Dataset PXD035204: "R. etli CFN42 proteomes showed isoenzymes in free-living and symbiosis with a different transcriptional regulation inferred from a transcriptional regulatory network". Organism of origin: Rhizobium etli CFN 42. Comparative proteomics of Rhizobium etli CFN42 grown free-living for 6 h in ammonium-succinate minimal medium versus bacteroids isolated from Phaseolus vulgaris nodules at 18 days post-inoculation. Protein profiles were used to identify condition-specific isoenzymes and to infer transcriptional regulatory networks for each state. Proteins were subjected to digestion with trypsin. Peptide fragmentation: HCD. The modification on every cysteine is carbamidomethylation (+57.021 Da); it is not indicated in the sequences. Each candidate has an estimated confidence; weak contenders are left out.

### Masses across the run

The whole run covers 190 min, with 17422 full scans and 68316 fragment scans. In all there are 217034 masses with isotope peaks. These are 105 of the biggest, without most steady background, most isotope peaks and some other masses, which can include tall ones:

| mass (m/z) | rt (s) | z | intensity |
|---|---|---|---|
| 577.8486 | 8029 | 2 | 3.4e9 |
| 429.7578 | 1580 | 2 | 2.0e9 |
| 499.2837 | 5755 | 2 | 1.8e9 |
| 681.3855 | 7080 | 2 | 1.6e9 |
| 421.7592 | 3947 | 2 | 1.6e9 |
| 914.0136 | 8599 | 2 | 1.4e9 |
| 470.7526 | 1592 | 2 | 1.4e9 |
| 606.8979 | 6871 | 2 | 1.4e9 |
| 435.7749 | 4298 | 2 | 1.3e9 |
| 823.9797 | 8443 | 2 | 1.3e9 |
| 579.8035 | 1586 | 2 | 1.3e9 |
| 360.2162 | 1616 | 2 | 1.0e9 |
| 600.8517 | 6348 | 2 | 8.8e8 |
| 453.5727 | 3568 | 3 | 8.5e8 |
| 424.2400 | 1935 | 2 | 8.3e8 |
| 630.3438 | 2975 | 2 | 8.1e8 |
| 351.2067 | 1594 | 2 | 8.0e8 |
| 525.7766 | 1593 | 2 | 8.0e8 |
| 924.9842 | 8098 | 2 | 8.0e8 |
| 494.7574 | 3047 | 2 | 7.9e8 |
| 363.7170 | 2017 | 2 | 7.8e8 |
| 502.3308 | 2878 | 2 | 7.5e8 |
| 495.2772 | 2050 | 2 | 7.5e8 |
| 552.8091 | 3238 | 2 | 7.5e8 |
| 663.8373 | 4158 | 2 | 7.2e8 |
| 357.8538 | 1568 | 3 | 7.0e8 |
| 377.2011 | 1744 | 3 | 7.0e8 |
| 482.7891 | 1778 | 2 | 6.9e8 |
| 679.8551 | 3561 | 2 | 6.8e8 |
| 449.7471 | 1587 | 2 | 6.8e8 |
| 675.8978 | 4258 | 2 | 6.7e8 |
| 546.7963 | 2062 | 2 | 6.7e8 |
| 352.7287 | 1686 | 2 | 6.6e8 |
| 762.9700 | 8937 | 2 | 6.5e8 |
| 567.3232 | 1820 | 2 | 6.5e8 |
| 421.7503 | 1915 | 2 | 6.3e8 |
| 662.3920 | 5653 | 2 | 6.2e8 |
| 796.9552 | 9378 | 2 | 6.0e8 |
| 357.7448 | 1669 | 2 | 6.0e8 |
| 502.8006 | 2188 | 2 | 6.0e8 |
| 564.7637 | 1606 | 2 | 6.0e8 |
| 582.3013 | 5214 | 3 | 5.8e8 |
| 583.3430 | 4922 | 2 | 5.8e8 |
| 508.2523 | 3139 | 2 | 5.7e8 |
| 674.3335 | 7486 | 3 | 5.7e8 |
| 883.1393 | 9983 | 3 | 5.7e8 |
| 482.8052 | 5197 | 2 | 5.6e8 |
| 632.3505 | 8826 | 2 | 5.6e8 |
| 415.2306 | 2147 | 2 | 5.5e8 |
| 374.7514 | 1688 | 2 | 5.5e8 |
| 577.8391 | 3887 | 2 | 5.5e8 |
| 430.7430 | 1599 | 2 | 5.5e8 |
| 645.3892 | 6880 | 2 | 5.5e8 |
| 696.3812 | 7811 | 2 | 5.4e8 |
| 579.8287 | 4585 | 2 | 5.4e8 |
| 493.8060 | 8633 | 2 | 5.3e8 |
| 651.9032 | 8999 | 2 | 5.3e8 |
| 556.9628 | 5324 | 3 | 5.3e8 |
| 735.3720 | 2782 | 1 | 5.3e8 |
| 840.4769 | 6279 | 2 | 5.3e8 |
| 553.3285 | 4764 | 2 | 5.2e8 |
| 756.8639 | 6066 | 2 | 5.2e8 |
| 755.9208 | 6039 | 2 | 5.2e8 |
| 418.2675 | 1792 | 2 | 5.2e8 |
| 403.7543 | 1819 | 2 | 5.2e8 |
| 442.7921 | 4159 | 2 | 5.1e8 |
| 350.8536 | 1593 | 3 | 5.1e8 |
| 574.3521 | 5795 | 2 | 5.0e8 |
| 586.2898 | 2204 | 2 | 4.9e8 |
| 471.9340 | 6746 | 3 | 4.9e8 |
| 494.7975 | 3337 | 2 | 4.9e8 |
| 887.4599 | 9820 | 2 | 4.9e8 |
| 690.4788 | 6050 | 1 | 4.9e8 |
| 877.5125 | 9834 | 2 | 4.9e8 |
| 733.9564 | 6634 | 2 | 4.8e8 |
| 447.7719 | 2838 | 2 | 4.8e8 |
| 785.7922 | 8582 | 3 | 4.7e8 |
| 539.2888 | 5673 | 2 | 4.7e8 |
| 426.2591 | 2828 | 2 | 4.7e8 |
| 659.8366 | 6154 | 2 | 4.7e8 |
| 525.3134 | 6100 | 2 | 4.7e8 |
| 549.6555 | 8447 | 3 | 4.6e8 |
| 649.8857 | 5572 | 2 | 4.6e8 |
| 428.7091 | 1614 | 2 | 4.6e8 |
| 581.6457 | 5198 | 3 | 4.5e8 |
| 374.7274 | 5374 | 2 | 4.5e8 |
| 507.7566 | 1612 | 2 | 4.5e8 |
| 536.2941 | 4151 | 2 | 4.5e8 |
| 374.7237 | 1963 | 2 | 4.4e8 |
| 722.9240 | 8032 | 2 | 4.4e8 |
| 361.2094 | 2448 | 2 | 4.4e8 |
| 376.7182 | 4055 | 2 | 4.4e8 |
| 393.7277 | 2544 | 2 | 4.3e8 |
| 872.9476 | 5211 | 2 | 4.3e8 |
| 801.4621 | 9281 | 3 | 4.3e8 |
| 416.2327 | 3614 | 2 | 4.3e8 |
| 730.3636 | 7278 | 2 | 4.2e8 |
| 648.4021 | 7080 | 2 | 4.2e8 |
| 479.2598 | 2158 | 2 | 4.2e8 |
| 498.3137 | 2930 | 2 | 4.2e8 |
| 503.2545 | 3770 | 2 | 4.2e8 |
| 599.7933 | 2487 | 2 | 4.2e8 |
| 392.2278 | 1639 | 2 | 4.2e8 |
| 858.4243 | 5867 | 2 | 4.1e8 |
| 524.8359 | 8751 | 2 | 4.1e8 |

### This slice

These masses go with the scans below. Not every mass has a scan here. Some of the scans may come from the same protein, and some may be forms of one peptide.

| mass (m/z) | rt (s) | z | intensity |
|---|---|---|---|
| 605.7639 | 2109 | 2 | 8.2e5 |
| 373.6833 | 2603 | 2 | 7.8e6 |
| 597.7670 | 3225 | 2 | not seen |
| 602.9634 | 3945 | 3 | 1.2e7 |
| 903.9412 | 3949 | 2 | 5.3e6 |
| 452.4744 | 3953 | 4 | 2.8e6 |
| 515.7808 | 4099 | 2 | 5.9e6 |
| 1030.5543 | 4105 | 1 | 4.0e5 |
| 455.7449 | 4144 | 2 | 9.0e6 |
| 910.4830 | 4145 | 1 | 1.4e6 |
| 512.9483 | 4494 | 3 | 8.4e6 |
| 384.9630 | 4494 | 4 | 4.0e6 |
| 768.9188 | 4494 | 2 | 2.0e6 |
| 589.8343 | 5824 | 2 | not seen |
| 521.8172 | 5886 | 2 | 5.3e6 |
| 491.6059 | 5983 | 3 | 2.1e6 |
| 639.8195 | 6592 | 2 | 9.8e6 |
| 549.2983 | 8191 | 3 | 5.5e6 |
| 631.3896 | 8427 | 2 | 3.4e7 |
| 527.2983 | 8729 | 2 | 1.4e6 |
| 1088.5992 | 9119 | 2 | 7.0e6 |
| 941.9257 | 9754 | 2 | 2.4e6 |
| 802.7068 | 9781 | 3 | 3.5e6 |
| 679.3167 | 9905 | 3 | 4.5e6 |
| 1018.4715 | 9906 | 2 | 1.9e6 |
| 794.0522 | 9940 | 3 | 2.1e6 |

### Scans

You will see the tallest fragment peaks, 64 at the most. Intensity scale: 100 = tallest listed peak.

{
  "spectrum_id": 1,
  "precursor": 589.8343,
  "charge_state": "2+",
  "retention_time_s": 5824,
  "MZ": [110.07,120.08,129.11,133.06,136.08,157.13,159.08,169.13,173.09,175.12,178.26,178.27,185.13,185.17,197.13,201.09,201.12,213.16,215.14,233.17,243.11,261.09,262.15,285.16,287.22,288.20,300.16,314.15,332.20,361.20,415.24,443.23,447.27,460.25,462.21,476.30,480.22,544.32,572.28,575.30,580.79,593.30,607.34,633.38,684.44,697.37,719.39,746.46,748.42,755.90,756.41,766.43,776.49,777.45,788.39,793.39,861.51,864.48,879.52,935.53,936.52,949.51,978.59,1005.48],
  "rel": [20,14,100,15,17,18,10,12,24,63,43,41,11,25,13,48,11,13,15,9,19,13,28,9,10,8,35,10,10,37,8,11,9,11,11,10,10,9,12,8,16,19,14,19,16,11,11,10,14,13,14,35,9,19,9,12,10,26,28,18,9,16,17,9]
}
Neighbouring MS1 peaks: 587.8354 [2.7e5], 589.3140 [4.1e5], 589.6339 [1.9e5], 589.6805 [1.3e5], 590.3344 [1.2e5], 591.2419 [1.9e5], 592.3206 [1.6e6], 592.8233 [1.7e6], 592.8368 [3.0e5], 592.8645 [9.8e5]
Candidates, best first: no peptide assigned

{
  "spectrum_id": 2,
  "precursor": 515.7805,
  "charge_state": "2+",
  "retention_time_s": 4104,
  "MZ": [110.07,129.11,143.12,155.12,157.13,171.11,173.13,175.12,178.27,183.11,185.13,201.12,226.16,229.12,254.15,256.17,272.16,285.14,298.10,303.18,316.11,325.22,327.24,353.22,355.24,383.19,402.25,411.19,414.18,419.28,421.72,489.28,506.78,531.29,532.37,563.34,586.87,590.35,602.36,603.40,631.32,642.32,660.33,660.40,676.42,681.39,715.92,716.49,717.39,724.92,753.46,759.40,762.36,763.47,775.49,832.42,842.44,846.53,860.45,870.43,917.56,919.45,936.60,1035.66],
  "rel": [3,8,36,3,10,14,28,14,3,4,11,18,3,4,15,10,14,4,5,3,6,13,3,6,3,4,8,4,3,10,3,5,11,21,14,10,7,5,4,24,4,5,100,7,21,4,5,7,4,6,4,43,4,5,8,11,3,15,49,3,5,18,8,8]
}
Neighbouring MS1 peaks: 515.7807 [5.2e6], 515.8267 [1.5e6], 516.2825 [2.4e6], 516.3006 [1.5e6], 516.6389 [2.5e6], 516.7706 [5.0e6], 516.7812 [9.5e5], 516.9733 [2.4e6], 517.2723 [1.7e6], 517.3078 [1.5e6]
Candidates, best first:
1. GLTVEENIR (0.99)
From: Probable amino acid ABC transporter, ATP-binding protein (RHE_CH00403, Q2KD61)
Annotation:
  143.12 a2
  171.11 b2
  173.13 int TV-CO
  175.12 y1
  183.11 int TV-H2O
  201.12 int TV
  229.12 int VE
  254.15 b3-H2O
  272.16 b3
  353.22 b4-H2O
  402.25 y3
  421.72 y7-H2O^2+
  506.78 precursor-H2O^2+
  531.29 y4
  642.32 y5-H2O
  660.33 y5
  759.40 y6
  842.44 y7-H2O
  860.45 y7

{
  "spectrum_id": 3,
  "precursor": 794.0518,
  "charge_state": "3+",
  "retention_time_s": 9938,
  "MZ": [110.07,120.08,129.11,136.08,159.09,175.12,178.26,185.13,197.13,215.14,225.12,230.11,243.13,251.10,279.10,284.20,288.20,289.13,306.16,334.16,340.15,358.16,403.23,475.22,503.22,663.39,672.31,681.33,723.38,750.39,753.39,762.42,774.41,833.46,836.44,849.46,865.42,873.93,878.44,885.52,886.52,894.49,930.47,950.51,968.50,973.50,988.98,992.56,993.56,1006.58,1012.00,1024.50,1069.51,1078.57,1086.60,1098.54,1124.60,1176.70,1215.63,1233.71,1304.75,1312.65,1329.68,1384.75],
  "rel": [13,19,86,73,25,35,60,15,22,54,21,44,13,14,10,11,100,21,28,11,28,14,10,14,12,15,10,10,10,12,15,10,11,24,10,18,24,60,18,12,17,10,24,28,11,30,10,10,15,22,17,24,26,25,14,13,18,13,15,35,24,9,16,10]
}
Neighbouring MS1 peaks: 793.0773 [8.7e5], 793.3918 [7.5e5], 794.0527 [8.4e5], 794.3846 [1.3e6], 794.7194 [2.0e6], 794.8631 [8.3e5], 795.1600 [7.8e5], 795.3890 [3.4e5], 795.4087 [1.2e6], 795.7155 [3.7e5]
Candidates, best first:
1. ELDYICSGINHQTWFIDLR (0.99)
From: Alpha-galactosidase (Melibiase) protein (agaL1, Q2K084)
Annotation:
  110.07 immonium H
  120.08 immonium F
  136.08 immonium Y
  159.09 immonium W
  175.12 y1
  215.14 a2
  225.12 b2-H2O
  230.11 int QT
  243.13 b2
  251.10 int DY-CO
  279.10 int DY
  288.20 y2
  306.16 int WF-CO
  334.16 int WF
  340.15 b3-H2O
  358.16 b3
  403.23 y3
  503.22 b4-H2O
  663.39 y5
  750.39 y12^2+
  849.46 y6
  865.42 y14-NH3^2+
  873.93 y14^2+
  930.47 y15^2+
  950.51 y7
  1012.00 y16^2+
  1069.51 y17^2+
  1078.57 y8
  1215.63 y9
  1312.65 y10-NH3
  1329.68 y10

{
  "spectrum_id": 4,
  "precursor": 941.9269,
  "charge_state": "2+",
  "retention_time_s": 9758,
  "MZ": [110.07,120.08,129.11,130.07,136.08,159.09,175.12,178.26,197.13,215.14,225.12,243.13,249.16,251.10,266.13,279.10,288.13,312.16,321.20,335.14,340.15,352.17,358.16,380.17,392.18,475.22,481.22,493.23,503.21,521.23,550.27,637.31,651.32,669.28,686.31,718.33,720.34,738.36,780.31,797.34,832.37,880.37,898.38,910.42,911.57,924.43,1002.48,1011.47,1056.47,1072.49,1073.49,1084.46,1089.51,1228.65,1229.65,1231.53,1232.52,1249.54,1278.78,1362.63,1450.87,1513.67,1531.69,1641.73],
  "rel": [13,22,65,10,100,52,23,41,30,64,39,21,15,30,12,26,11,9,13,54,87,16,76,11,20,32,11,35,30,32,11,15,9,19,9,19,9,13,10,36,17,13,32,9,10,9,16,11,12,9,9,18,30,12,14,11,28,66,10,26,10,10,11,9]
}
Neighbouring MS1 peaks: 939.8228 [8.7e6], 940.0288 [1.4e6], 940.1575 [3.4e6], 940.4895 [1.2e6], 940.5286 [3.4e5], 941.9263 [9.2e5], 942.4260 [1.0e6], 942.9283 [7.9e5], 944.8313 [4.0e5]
Against scan 3, the neutral mass is about 497.29 Da lighter. Recurring here: scan 3's b2 and b3. Moved by the same mass: that scan's y6 to 352.17 (y2 here), y9 to 718.33 (y5 here), y10 to 832.37 (y6 here).
Candidates, best first:
1. ELDYICSGINHQTWF (0.99)
From: Alpha-galactosidase (Melibiase) protein (agaL1, Q2K084)
Annotation:
  110.07 immonium H
  120.08 immonium F
  136.08 immonium Y
  159.09 immonium W
  215.14 a2
  225.12 b2-H2O
  243.13 b2
  251.10 int DY-CO
  266.13 int HQ
  279.10 int DY
  288.13 int TW
  340.15 b3-H2O
  352.17 y2
  358.16 b3
  380.17 int NHQ
  392.18 int LDY
  481.22 int NHQT
  493.23 y8-NH3^2+
  503.21 b4-H2O
  521.23 b4
  718.33 y5
  832.37 y6
  1002.48 y8
  1072.49 y9-NH3
  1073.49 y9-NH3 isotope
  1089.51 y9
  1231.53 y10-H2O
  1232.52 y10-NH3
  1249.54 y10
  1362.63 y11
  1513.67 b13-H2O
  1531.69 b13

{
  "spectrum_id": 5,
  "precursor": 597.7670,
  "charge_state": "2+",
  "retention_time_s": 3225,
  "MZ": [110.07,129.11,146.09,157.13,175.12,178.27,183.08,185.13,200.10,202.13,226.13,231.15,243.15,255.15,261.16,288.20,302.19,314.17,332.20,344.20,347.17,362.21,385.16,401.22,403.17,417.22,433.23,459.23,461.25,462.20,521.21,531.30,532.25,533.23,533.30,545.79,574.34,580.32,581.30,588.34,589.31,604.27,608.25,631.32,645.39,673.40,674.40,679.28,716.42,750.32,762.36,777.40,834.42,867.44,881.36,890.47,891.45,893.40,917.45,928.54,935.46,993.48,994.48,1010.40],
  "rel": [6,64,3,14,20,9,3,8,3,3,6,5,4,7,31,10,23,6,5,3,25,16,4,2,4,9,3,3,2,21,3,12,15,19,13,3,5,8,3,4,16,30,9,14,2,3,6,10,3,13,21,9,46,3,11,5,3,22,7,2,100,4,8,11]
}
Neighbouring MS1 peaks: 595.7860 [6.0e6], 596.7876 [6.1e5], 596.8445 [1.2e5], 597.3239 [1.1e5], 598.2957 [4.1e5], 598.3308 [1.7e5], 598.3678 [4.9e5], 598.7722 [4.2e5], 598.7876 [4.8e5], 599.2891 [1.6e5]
Candidates, best first:
1. AIEMAASACDR (0.90)
From: Probable transcriptional regulator protein, MarR family (RHE_CH03623, Q2K458)
Annotation:
  157.13 a2
  175.12 y1
  185.13 b2
  314.17 b3
  521.21 y4
  608.25 y5
  679.28 y6
  750.32 y7
  881.36 y8
  1010.40 y9

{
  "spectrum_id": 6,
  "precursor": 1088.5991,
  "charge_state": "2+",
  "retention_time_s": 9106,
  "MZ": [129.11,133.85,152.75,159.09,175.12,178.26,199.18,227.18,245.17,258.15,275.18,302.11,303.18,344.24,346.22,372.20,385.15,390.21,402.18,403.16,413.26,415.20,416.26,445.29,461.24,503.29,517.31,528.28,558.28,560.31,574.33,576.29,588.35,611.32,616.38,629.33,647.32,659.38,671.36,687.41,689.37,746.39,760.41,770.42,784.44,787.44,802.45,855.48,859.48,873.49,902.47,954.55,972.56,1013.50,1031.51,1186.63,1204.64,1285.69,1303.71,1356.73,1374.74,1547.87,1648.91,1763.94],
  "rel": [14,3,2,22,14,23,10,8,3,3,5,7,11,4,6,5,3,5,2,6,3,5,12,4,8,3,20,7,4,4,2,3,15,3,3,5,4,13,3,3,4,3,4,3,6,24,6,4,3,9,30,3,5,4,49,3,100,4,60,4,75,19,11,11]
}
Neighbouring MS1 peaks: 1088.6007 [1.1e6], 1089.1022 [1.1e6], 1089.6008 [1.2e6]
Candidates, best first: none found

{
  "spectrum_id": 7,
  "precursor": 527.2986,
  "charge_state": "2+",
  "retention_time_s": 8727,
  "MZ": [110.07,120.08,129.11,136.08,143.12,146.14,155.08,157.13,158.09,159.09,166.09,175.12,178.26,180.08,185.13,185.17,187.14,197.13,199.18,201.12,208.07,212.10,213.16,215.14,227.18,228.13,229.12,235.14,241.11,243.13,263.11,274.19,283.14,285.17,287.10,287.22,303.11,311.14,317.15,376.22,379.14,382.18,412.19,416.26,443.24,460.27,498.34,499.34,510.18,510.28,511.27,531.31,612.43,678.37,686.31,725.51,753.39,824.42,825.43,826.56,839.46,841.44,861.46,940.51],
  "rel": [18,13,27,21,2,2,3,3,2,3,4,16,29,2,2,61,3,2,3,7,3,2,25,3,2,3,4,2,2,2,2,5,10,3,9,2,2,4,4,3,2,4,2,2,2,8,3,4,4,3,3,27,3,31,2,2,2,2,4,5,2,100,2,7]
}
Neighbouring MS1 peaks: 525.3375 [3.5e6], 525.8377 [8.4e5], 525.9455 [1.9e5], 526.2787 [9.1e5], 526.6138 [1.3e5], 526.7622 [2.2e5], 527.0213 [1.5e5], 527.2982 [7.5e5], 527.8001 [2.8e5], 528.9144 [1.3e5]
Candidates, best first:
1. LVYFAWVR (0.99)
From: Molybdopterin converting factor subunit 1 protein (moaD, Q2KA56)
Annotation:
  120.08 immonium F
  136.08 immonium Y
  158.09 y1-NH3
  159.09 immonium W
  175.12 y1
  185.17 a2
  213.16 b2
  274.19 y2
  283.14 int YF-CO
  311.14 int YF
  376.22 b3
  382.18 int YFA
  443.24 y3-NH3
  460.27 y3
  531.31 y4
  678.37 y5
  824.42 y6-NH3
  841.44 y6
  940.51 y7

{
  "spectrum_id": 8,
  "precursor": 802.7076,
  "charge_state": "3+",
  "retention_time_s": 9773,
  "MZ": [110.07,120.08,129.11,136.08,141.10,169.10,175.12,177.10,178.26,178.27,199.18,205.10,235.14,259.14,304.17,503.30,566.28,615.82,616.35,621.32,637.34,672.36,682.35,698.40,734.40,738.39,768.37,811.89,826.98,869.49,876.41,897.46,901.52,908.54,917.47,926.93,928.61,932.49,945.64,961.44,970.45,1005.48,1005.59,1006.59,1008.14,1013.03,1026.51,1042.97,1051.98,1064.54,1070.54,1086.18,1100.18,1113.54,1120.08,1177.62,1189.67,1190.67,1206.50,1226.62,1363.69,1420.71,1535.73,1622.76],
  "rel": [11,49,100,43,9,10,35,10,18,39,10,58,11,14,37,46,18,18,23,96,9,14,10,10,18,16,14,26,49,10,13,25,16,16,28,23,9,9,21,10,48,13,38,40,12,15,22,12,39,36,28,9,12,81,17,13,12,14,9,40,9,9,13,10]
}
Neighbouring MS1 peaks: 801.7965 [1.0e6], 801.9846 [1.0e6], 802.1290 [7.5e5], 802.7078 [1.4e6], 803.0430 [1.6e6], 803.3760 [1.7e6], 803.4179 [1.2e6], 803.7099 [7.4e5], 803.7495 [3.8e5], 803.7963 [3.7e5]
Candidates, best first:
1. FGVYSTESN(deam)GHLSEYLPWYR (0.98)
From: Alpha-galactosidase (Melibiase) protein (agaL1, Q2K084)
Annotation:
  110.07 immonium H
  120.08 immonium F
  136.08 immonium Y
  175.12 y1
  177.10 a2
  205.10 b2
  304.17 b3
  621.32 y4
  682.35 y10^2+
  734.40 y5
  768.37 y12^2+
  811.89 y13^2+
  876.41 y14^2+
  897.46 y6
  926.93 y15^2+
  961.44 y16-H2O^2+
  970.45 y16^2+
  1026.51 y7
  1042.97 y17-H2O^2+
  1051.98 y17^2+
  1113.54 y8
  1226.62 y9
  1363.69 y10
  1420.71 y11
  1535.73 y12
  1622.76 y13

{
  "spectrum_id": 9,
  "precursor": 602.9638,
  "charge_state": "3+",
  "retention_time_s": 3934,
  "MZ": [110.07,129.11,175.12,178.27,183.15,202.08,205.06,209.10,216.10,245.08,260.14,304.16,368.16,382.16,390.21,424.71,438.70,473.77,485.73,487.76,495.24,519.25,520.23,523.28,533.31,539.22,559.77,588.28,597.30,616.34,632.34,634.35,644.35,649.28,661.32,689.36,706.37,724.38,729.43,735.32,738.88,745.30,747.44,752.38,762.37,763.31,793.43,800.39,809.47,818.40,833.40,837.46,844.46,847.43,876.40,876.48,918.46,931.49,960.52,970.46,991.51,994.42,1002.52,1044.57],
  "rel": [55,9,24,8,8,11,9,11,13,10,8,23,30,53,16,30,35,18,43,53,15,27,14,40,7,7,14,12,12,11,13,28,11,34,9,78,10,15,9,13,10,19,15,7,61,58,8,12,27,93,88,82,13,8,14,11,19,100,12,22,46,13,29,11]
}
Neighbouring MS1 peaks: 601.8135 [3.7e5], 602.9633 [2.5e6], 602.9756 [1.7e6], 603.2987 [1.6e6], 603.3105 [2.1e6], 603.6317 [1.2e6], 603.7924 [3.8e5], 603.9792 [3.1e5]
Candidates, best first:
1. SNEHASHILEGLETNR (0.99)
From: Alpha-galactosidase (Melibiase) protein (agaL1, Q2K084)
Annotation:
  110.07 immonium H
  175.12 y1
  202.08 b2
  209.10 int HA
  216.10 int TN
  382.16 b7^2+
  390.21 y3
  438.70 b8^2+
  495.24 b9^2+
  519.25 y4
  539.22 b5
  559.77 b10^2+
  588.28 b11^2+
  632.34 y5
  689.36 y6
  735.32 a7
  738.88 y13^2+
  745.30 b7-H2O
  763.31 b7
  800.39 y7-H2O
  818.40 y7
  876.40 b8
  931.49 y8
  1044.57 y9
Likely interfering peptide: HRLESTIHAIESEER/3 at m/z 602.98, with y2 304.16, y4 520.23, y5 649.28, b6 724.38, y6 762.37, y7 833.40, b7 837.46, y8 970.46

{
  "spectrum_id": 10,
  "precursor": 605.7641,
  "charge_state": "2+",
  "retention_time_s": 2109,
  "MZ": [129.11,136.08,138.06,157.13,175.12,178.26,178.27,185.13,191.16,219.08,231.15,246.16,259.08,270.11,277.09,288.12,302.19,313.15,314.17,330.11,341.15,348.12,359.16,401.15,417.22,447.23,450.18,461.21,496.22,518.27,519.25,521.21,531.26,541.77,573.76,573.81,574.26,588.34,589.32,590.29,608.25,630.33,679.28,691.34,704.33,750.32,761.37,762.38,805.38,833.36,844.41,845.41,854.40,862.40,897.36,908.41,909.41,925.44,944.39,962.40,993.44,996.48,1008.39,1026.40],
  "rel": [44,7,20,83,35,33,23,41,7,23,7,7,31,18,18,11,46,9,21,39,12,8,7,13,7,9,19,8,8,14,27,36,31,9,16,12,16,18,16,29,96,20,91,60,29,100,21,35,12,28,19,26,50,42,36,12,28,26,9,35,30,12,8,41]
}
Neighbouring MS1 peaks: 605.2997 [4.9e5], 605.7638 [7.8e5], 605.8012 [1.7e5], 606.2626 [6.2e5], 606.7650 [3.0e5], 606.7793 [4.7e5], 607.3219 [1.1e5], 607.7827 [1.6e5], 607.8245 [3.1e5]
Relative to scan 5, this peptide measures about 15.99 Da heavier. The peaks in common include that scan's b2, b3, y1, y4, y5, y6 and y7. Moved by the same mass: scan 5's y8 to 897.36, y9 to 1026.40.
Candidates, best first:
1. AIEM(ox)AASACDR (0.99)
From: Probable transcriptional regulator protein, MarR family (RHE_CH03623, Q2K458)
Annotation:
  157.13 a2
  175.12 y1
  185.13 b2
  314.17 b3
  330.11 int EM(ox)A-H2O
  348.12 int EM(ox)A
  450.18 y3
  461.21 b4
  521.21 y4
  608.25 y5
  679.28 y6
  750.32 y7
  833.36 y8-CH4SO
  897.36 y8
  962.40 y9-CH4SO
  1008.39 y9-H2O
  1026.40 y9
Likely interfering peptide: AM(ox)MGTGEASGAGR/2 at m/z 606.26, with b2 219.08, y5 447.23, y6 518.27, y8 704.33, y9 805.38, y10 862.40, y11 993.44

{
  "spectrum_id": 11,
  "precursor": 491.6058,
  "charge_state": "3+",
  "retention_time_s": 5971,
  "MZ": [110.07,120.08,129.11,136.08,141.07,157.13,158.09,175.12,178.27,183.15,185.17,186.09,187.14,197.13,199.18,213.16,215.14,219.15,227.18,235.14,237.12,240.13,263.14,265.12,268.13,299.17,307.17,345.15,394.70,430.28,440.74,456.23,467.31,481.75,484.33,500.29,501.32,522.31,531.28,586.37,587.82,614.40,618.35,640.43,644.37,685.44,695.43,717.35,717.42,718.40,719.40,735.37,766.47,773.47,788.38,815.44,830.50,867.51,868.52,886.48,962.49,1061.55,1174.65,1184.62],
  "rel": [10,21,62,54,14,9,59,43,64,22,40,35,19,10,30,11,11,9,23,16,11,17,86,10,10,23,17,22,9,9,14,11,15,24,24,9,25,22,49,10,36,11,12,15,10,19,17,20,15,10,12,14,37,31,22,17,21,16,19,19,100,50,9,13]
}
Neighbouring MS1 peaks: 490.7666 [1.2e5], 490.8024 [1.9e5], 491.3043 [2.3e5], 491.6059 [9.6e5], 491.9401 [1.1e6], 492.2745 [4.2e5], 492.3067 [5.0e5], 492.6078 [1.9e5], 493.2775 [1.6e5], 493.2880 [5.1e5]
Candidates, best first: not identified

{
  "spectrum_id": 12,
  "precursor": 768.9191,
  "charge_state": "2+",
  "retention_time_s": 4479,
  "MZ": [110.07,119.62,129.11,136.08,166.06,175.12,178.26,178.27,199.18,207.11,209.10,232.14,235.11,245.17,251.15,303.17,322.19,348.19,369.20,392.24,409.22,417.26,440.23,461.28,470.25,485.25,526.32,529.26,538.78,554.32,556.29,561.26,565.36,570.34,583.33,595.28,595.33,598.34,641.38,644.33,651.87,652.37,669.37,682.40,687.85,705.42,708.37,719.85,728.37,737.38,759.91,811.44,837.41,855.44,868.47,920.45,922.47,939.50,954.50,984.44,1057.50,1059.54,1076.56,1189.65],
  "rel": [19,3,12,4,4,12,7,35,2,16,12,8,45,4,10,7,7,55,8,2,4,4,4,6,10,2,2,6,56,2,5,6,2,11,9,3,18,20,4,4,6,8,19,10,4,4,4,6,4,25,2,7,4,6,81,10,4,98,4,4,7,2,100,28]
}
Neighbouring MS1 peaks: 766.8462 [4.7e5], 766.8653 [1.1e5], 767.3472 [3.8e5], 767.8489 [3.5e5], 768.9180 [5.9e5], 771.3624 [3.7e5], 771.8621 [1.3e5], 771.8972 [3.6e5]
Candidates, best first:
1. AYIIHAGEVLTHGR (0.99)
From: Probable amino acid ABC transporter, ATP-binding protein (RHE_CH00403, Q2KD61)
Annotation:
  110.07 immonium H
  136.08 immonium Y
  175.12 y1
  207.11 a2
  209.10 int HA
  232.14 y2
  235.11 b2
  251.15 int IH
  322.19 int IHA
  348.19 b3
  369.20 y3
  409.22 int LTHG
  461.28 b4
  470.25 y4
  538.78 y10^2+
  570.34 a5
  583.33 y5
  595.33 y11^2+
  598.34 b5
  641.38 a6
  651.87 y12^2+
  652.37 y12^2+ isotope
  669.37 b6
  682.40 y6
  759.91 precursor-H2O^2+
  811.44 y7
  855.44 b8
  868.47 y8
  922.47 y9-NH3
  939.50 y9
  954.50 b9
  1059.54 y10-NH3
  1076.56 y10
  1189.65 y11

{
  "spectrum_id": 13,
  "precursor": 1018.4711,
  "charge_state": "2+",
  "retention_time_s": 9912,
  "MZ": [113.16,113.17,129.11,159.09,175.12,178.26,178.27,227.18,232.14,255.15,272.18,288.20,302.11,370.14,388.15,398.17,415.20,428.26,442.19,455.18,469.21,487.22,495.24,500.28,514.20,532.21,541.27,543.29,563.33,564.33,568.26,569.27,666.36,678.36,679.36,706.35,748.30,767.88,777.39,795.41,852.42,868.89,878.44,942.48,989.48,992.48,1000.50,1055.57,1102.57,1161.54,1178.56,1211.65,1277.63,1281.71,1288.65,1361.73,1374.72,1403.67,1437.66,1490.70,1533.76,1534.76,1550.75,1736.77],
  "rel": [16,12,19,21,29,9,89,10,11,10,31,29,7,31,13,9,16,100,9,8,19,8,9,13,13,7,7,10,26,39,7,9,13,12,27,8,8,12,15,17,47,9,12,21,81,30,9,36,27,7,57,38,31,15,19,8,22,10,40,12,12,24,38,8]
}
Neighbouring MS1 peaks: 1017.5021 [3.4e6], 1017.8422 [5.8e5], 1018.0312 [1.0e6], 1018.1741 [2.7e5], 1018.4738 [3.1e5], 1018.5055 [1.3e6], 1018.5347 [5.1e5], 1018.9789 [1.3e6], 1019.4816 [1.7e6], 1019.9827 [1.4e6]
Candidates, best first:
1. WIDMSDWIHGETGGYLR (0.99)
From: Alpha-galactosidase (Melibiase) protein (agaL1, Q2K084)
Annotation:
  159.09 immonium W
  175.12 y1
  272.18 a2
  288.20 y2
  415.20 b3
  495.24 y9^2+
  666.36 y6
  748.30 b6
  777.39 y7-H2O
  795.41 y7
  852.42 y8
  868.89 y15^2+
  989.48 y9
  1102.57 y10
  1288.65 y11
  1403.67 y12
  1490.70 y13
  1736.77 y15

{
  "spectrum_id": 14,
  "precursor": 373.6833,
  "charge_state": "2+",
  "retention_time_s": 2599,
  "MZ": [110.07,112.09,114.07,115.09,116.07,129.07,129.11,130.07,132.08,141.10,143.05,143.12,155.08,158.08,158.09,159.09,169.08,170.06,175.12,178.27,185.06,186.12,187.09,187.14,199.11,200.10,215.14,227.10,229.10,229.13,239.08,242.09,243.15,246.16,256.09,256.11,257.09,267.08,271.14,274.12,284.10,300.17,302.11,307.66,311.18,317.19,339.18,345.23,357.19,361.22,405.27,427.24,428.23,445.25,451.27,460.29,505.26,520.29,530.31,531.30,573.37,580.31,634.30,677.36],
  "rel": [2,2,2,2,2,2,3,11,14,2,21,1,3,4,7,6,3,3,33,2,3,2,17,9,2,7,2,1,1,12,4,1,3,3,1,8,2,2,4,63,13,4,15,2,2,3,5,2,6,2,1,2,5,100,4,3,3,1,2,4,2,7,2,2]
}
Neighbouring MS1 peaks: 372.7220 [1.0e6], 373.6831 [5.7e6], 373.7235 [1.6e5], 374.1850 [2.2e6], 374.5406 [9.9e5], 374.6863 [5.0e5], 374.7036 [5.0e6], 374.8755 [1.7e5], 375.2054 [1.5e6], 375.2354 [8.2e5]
Candidates, best first:
1. DWAGAAR (0.40)
From: Alpha-galactosidase (Melibiase) protein (agaL1, Q2K084), if the peptide is right
Annotation:
  112.09 immonium R-NH3
  129.07 int AG
  158.09 y1-NH3
  159.09 immonium W
  175.12 y1
  200.10 int AGA
  229.13 y2-NH3
  246.16 y2
  271.14 int AGAA
  274.12 a2
  284.10 b2-H2O
  300.17 y3-NH3
  302.11 b2
  307.66 y6-NH3^2+
  317.19 y3
  357.19 y4-NH3
  428.23 y5-NH3
  445.25 y5

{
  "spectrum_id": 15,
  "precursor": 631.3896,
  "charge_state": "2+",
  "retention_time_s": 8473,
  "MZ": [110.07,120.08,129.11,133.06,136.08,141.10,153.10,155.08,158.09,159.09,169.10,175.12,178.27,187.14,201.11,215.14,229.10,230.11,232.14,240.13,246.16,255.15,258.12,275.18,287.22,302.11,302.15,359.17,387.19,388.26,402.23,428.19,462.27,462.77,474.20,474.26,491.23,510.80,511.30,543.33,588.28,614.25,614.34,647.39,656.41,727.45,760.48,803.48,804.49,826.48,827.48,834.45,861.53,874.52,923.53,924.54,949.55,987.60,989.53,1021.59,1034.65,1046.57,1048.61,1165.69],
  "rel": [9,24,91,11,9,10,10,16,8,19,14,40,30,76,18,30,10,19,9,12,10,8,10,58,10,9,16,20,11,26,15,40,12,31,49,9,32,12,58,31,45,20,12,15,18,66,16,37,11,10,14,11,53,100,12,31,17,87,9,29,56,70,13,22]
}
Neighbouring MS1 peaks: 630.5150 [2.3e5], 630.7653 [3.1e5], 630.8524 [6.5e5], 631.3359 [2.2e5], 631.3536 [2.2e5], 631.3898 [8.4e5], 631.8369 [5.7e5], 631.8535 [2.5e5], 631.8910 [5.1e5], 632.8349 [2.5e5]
Candidates, best first:
1. LTKVYLTPLGR via the M+1 peak (0.70)
From: Probable transcriptional regulator protein, MarR family (RHE_CH03623, Q2K458), if the peptide is right
Annotation:
  136.08 immonium Y
  158.09 y1-NH3
  175.12 y1
  187.14 a2
  215.14 b2
  232.14 y2
  543.33 y5
  656.41 y6

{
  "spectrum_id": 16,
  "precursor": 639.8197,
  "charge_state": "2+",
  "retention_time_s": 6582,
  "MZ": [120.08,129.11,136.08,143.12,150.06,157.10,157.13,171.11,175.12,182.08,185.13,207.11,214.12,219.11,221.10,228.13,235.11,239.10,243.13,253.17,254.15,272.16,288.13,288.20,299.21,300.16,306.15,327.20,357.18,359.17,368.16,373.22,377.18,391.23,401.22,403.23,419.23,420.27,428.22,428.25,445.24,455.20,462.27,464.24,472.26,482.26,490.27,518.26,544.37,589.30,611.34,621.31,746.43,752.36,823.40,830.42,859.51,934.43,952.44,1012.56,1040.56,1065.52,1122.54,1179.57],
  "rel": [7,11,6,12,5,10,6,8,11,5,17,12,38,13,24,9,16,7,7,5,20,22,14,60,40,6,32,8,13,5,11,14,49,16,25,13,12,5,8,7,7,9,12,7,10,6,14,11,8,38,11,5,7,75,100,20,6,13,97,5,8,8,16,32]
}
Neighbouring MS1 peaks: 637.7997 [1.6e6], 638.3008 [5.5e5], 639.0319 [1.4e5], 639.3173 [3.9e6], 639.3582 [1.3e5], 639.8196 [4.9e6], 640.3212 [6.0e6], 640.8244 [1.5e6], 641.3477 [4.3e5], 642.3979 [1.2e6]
Candidates, best first:
1. VGGLEAYADDIR (0.99)
From: Alpha-galactosidase (Melibiase) protein (agaL1, Q2K084)
Annotation:
  136.08 immonium Y
  143.12 int GL-CO
  157.10 b2
  171.11 int GL
  175.12 y1
  207.11 int AY-CO
  214.12 b3
  228.13 int GGL
  235.11 int AY
  243.13 int LE
  288.20 y2
  299.21 a4
  300.16 int GLE
  306.15 int AYA
  327.20 b4
  357.18 int GGLE
  403.23 y3
  518.26 y4
  589.30 y5
  752.36 y6
  823.40 y7
  934.43 y8-H2O
  952.44 y8
  1065.52 y9
  1122.54 y10
  1179.57 y11

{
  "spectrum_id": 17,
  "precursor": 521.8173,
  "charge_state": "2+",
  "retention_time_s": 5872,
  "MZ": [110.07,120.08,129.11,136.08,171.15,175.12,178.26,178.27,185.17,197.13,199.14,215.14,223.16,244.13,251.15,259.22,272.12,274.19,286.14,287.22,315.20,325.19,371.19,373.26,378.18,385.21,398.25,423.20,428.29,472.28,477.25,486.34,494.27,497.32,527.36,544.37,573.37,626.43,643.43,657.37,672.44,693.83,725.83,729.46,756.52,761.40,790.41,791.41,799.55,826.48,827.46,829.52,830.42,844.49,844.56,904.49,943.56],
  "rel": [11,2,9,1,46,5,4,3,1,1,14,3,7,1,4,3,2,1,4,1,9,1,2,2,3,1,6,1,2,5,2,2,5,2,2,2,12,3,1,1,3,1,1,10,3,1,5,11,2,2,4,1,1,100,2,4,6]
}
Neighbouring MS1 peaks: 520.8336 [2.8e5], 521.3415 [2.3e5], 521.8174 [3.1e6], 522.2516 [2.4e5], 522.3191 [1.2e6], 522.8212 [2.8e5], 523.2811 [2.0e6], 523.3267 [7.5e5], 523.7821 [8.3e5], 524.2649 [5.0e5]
Candidates, best first:
1. VVN(deam)GVSLVVR (0.99)
From: Probable amino acid ABC transporter, ATP-binding protein (RHE_CH00403, Q2KD61)
Annotation:
  171.15 a2
  175.12 y1
  199.14 b2
  244.13 int GVS
  272.12 int VN(deam)G
  274.19 y2
  371.19 b4
  373.26 y3
  472.28 y9^2+
  486.34 y4
  573.37 y5
  672.44 y6
  729.46 y7
  826.48 y8-H2O
  827.46 y8-NH3
  844.49 y8
  943.56 y9

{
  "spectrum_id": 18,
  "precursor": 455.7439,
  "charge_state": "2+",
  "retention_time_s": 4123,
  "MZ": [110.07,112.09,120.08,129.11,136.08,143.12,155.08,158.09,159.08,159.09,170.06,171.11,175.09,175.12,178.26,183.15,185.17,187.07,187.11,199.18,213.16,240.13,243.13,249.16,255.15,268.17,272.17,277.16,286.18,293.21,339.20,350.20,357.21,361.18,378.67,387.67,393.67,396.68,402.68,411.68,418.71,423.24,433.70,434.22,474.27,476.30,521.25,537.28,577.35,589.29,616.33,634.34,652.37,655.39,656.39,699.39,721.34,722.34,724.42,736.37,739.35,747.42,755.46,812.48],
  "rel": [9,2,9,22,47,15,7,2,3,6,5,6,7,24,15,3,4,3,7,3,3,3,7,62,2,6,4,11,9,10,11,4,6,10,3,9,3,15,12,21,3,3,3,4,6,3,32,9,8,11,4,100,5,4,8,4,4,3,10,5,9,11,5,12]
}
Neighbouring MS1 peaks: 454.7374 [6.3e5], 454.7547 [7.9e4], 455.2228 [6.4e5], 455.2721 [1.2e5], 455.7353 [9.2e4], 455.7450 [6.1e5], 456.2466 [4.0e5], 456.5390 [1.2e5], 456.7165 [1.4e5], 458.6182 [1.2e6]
Candidates, best first:
1. YIISCVR (0.85)
From: Alpha-galactosidase (Melibiase) protein (agaL1, Q2K084)
Annotation:
  112.09 immonium R-NH3
  136.08 immonium Y
  158.09 y1-NH3
  175.12 y1
  249.16 a2
  277.16 b2
  434.22 y3
  521.25 y4
  616.33 y5-H2O
  634.34 y5
  736.37 b6
  747.42 y6

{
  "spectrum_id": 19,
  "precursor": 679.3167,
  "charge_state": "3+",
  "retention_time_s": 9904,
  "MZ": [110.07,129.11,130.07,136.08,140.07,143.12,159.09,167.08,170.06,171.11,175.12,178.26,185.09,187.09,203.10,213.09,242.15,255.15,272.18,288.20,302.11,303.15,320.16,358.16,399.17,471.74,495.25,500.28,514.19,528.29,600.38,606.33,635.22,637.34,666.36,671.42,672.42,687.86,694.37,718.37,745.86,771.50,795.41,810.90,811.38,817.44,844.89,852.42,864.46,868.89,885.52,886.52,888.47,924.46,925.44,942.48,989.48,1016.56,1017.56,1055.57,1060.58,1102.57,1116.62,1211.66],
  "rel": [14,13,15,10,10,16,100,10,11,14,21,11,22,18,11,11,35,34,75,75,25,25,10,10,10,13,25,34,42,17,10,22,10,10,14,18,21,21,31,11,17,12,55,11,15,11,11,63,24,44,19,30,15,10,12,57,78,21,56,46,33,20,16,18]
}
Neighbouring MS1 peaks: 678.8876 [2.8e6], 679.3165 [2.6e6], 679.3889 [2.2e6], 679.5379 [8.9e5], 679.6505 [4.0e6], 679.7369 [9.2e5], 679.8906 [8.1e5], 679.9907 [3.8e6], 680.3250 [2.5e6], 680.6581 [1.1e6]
The same neutral mass as scan 13, in a different charge state and at about the same time. Shared peaks include that scan's y1, y2, y6, y8, y9, y9^2+, y10 and y15^2+.
Candidates, best first:
1. WIDMSDWIHGETGGYLR (0.99)
From: Alpha-galactosidase (Melibiase) protein (agaL1, Q2K084)
Annotation:
  110.07 immonium H
  136.08 immonium Y
  159.09 immonium W
  175.12 y1
  272.18 a2
  288.20 y2
  495.25 y9^2+
  666.36 y6
  745.86 y13^2+
  811.38 y14^2+
  852.42 y8
  868.89 y15^2+
  925.44 y16^2+
  989.48 y9
  1102.57 y10
Likely interfering peptide: ETWDMYGVLFTGHPDLR/3 at m/z 679.66, with y4 500.28, y5 637.34, y6 694.37, y7 795.41, y8 942.48, y9 1055.57, y11 1211.66

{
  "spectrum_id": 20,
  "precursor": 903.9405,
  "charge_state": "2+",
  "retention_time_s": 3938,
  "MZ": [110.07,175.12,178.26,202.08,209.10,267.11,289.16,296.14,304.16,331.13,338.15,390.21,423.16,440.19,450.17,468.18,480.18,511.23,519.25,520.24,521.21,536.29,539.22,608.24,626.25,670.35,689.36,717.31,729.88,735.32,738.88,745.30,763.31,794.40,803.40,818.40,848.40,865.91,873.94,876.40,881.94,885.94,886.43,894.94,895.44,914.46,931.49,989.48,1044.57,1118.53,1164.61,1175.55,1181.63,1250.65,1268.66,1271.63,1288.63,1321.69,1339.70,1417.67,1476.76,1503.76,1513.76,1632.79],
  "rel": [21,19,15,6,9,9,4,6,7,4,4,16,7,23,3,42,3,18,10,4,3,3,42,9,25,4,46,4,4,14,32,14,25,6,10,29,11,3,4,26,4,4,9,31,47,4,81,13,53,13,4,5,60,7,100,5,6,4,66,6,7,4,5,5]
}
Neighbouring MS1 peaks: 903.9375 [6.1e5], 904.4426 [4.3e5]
Same neutral mass as scan 9, in a different charge state and at about the same time. The peaks in common include that scan's y1, y3, y4, y6, y7, y8, y9 and y13^2+.
Candidates, best first:
1. SNEHASHILEGLETNR (0.99)
From: Alpha-galactosidase (Melibiase) protein (agaL1, Q2K084)
Annotation:
  110.07 immonium H
  175.12 y1
  202.08 b2
  209.10 int HA
  267.11 int EH
  289.16 y2
  296.14 int HAS
  331.13 b3
  338.15 int EHA
  390.21 y3
  440.19 a4
  450.17 b4-H2O
  468.18 b4
  511.23 a5
  519.25 y4
  521.21 b5-H2O
  539.22 b5
  608.24 b6-H2O
  626.25 b6
  670.35 y12^2+
  689.36 y6
  729.88 y13-H2O^2+
  735.32 a7
  738.88 y13^2+
  745.30 b7-H2O
  763.31 b7
  794.40 y14-H2O^2+
  803.40 y14^2+
  818.40 y7
  848.40 a8
  876.40 b8
  894.94 precursor-H2O^2+
  895.44 precursor-H2O^2+ isotope
  914.46 y8-NH3
  931.49 y8
  989.48 b9
  1044.57 y9
  1118.53 b10
  1164.61 y10-NH3
  1175.55 b11
  1181.63 y10
  1250.65 y11-H2O
  1268.66 y11
  1288.63 b12
  1321.69 y12-H2O
  1339.70 y12
  1417.67 b13
  1476.76 y13
Likely interfering peptide: HRLESTIHAIESEER/2 at m/z 903.96, with y2 304.16, y4 520.24, b4 536.29, y11 1271.63, b13 1503.76, y13 1513.76, b14 1632.79

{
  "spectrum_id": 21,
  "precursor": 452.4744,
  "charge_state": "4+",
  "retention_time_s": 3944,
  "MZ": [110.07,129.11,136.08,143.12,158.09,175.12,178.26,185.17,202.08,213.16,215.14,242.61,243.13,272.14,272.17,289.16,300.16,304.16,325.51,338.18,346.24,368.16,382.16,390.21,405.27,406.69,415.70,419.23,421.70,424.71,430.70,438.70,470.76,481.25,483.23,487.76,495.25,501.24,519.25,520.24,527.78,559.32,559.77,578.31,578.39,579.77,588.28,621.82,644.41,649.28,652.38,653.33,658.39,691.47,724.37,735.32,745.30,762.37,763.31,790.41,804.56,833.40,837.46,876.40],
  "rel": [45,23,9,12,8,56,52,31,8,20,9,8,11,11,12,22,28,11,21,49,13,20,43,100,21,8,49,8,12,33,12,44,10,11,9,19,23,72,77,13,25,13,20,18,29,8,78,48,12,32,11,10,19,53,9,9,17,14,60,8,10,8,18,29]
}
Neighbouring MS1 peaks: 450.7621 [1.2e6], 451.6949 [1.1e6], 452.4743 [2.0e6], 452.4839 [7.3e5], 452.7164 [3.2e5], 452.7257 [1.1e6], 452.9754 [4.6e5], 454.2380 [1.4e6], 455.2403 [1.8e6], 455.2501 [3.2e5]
The same neutral mass as scan 9, in a different charge state and at about the same time. The peaks in common include that scan's b8, b8^2+, b9^2+, b10^2+, b11^2+, y1, y3 and y4.
Candidates, best first:
1. SNEHASHILEGLETNR (0.99)
From: Alpha-galactosidase (Melibiase) protein (agaL1, Q2K084)
Annotation:
  110.07 immonium H
  158.09 y1-NH3
  175.12 y1
  202.08 b2
  215.14 int LE-CO
  243.13 int LE
  272.14 y2-NH3
  289.16 y2
  300.16 int LEG
  338.18 int SHI
  382.16 b7^2+
  390.21 y3
  438.70 b8^2+
  495.25 b9^2+
  501.24 y4-H2O
  519.25 y4
  559.77 b10^2+
  588.28 b11^2+
  735.32 a7
  745.30 b7-H2O
  763.31 b7
  876.40 b8

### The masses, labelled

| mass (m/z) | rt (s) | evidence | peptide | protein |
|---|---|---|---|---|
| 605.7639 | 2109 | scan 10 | AIEM(ox)AASACDR | Probable transcriptional regulator protein, MarR family (Q2K458) |
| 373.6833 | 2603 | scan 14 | DWAGAAR (only a guess) | agaL1, if the peptide is right |
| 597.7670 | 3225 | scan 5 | AIEMAASACDR | Probable transcriptional regulator protein, MarR family (Q2K458) |
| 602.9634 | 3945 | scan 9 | SNEHASHILEGLETNR | agaL1 |
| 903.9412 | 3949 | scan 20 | SNEHASHILEGLETNR | agaL1 |
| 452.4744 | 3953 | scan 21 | SNEHASHILEGLETNR | agaL1 |
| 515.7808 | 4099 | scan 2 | GLTVEENIR | Probable amino acid ABC transporter, ATP-binding protein (Q2KD61) |
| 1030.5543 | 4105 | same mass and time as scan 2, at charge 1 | GLTVEENIR | Probable amino acid ABC transporter, ATP-binding protein (Q2KD61) |
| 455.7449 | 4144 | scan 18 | YIISCVR | agaL1 |
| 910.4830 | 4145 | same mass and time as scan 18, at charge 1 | YIISCVR | agaL1 |
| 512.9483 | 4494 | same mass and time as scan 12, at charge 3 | AYIIHAGEVLTHGR | Probable amino acid ABC transporter, ATP-binding protein (Q2KD61) |
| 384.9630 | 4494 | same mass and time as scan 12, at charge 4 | AYIIHAGEVLTHGR | Probable amino acid ABC transporter, ATP-binding protein (Q2KD61) |
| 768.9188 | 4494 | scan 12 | AYIIHAGEVLTHGR | Probable amino acid ABC transporter, ATP-binding protein (Q2KD61) |
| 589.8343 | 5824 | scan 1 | unlabelled | - |
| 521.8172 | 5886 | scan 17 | VVN(deam)GVSLVVR | Probable amino acid ABC transporter, ATP-binding protein (Q2KD61) |
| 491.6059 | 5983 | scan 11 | unlabelled | - |
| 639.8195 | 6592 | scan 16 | VGGLEAYADDIR | agaL1 |
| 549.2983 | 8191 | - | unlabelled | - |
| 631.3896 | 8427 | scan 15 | LTKVYLTPLGR via the M+1 peak (uncertain) | Probable transcriptional regulator protein, MarR family (Q2K458), if the peptide is right |
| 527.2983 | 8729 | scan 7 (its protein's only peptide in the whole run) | LVYFAWVR | moaD (rests on one peptide) |
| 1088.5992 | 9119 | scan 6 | unlabelled | - |
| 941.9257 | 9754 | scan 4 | ELDYICSGINHQTWF | agaL1 |
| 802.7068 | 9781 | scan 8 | FGVYSTESN(deam)GHLSEYLPWYR | agaL1 |
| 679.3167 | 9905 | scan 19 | WIDMSDWIHGETGGYLR | agaL1 |
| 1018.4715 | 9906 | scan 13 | WIDMSDWIHGETGGYLR | agaL1 |
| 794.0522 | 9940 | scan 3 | ELDYICSGINHQTWFIDLR | agaL1 |

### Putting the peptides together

- Scans 2, 12 and 17: 3 peptides of Probable amino acid ABC transporter, ATP-binding protein (RHE_CH00403, Q2KD61). These scans cover residues 36-45, 110-118 and 224-237 of its 258 residues.
- Scans 3, 4, 8, 9, 13, 16, 18, 19, 20 and 21: 7 peptides of Alpha-galactosidase (Melibiase) protein (agaL1, Q2K084). These scans cover residues 79-97, 191-209, 244-263, 272-288 and 318-333 of its 488 residues. Scan 14 may belong here too.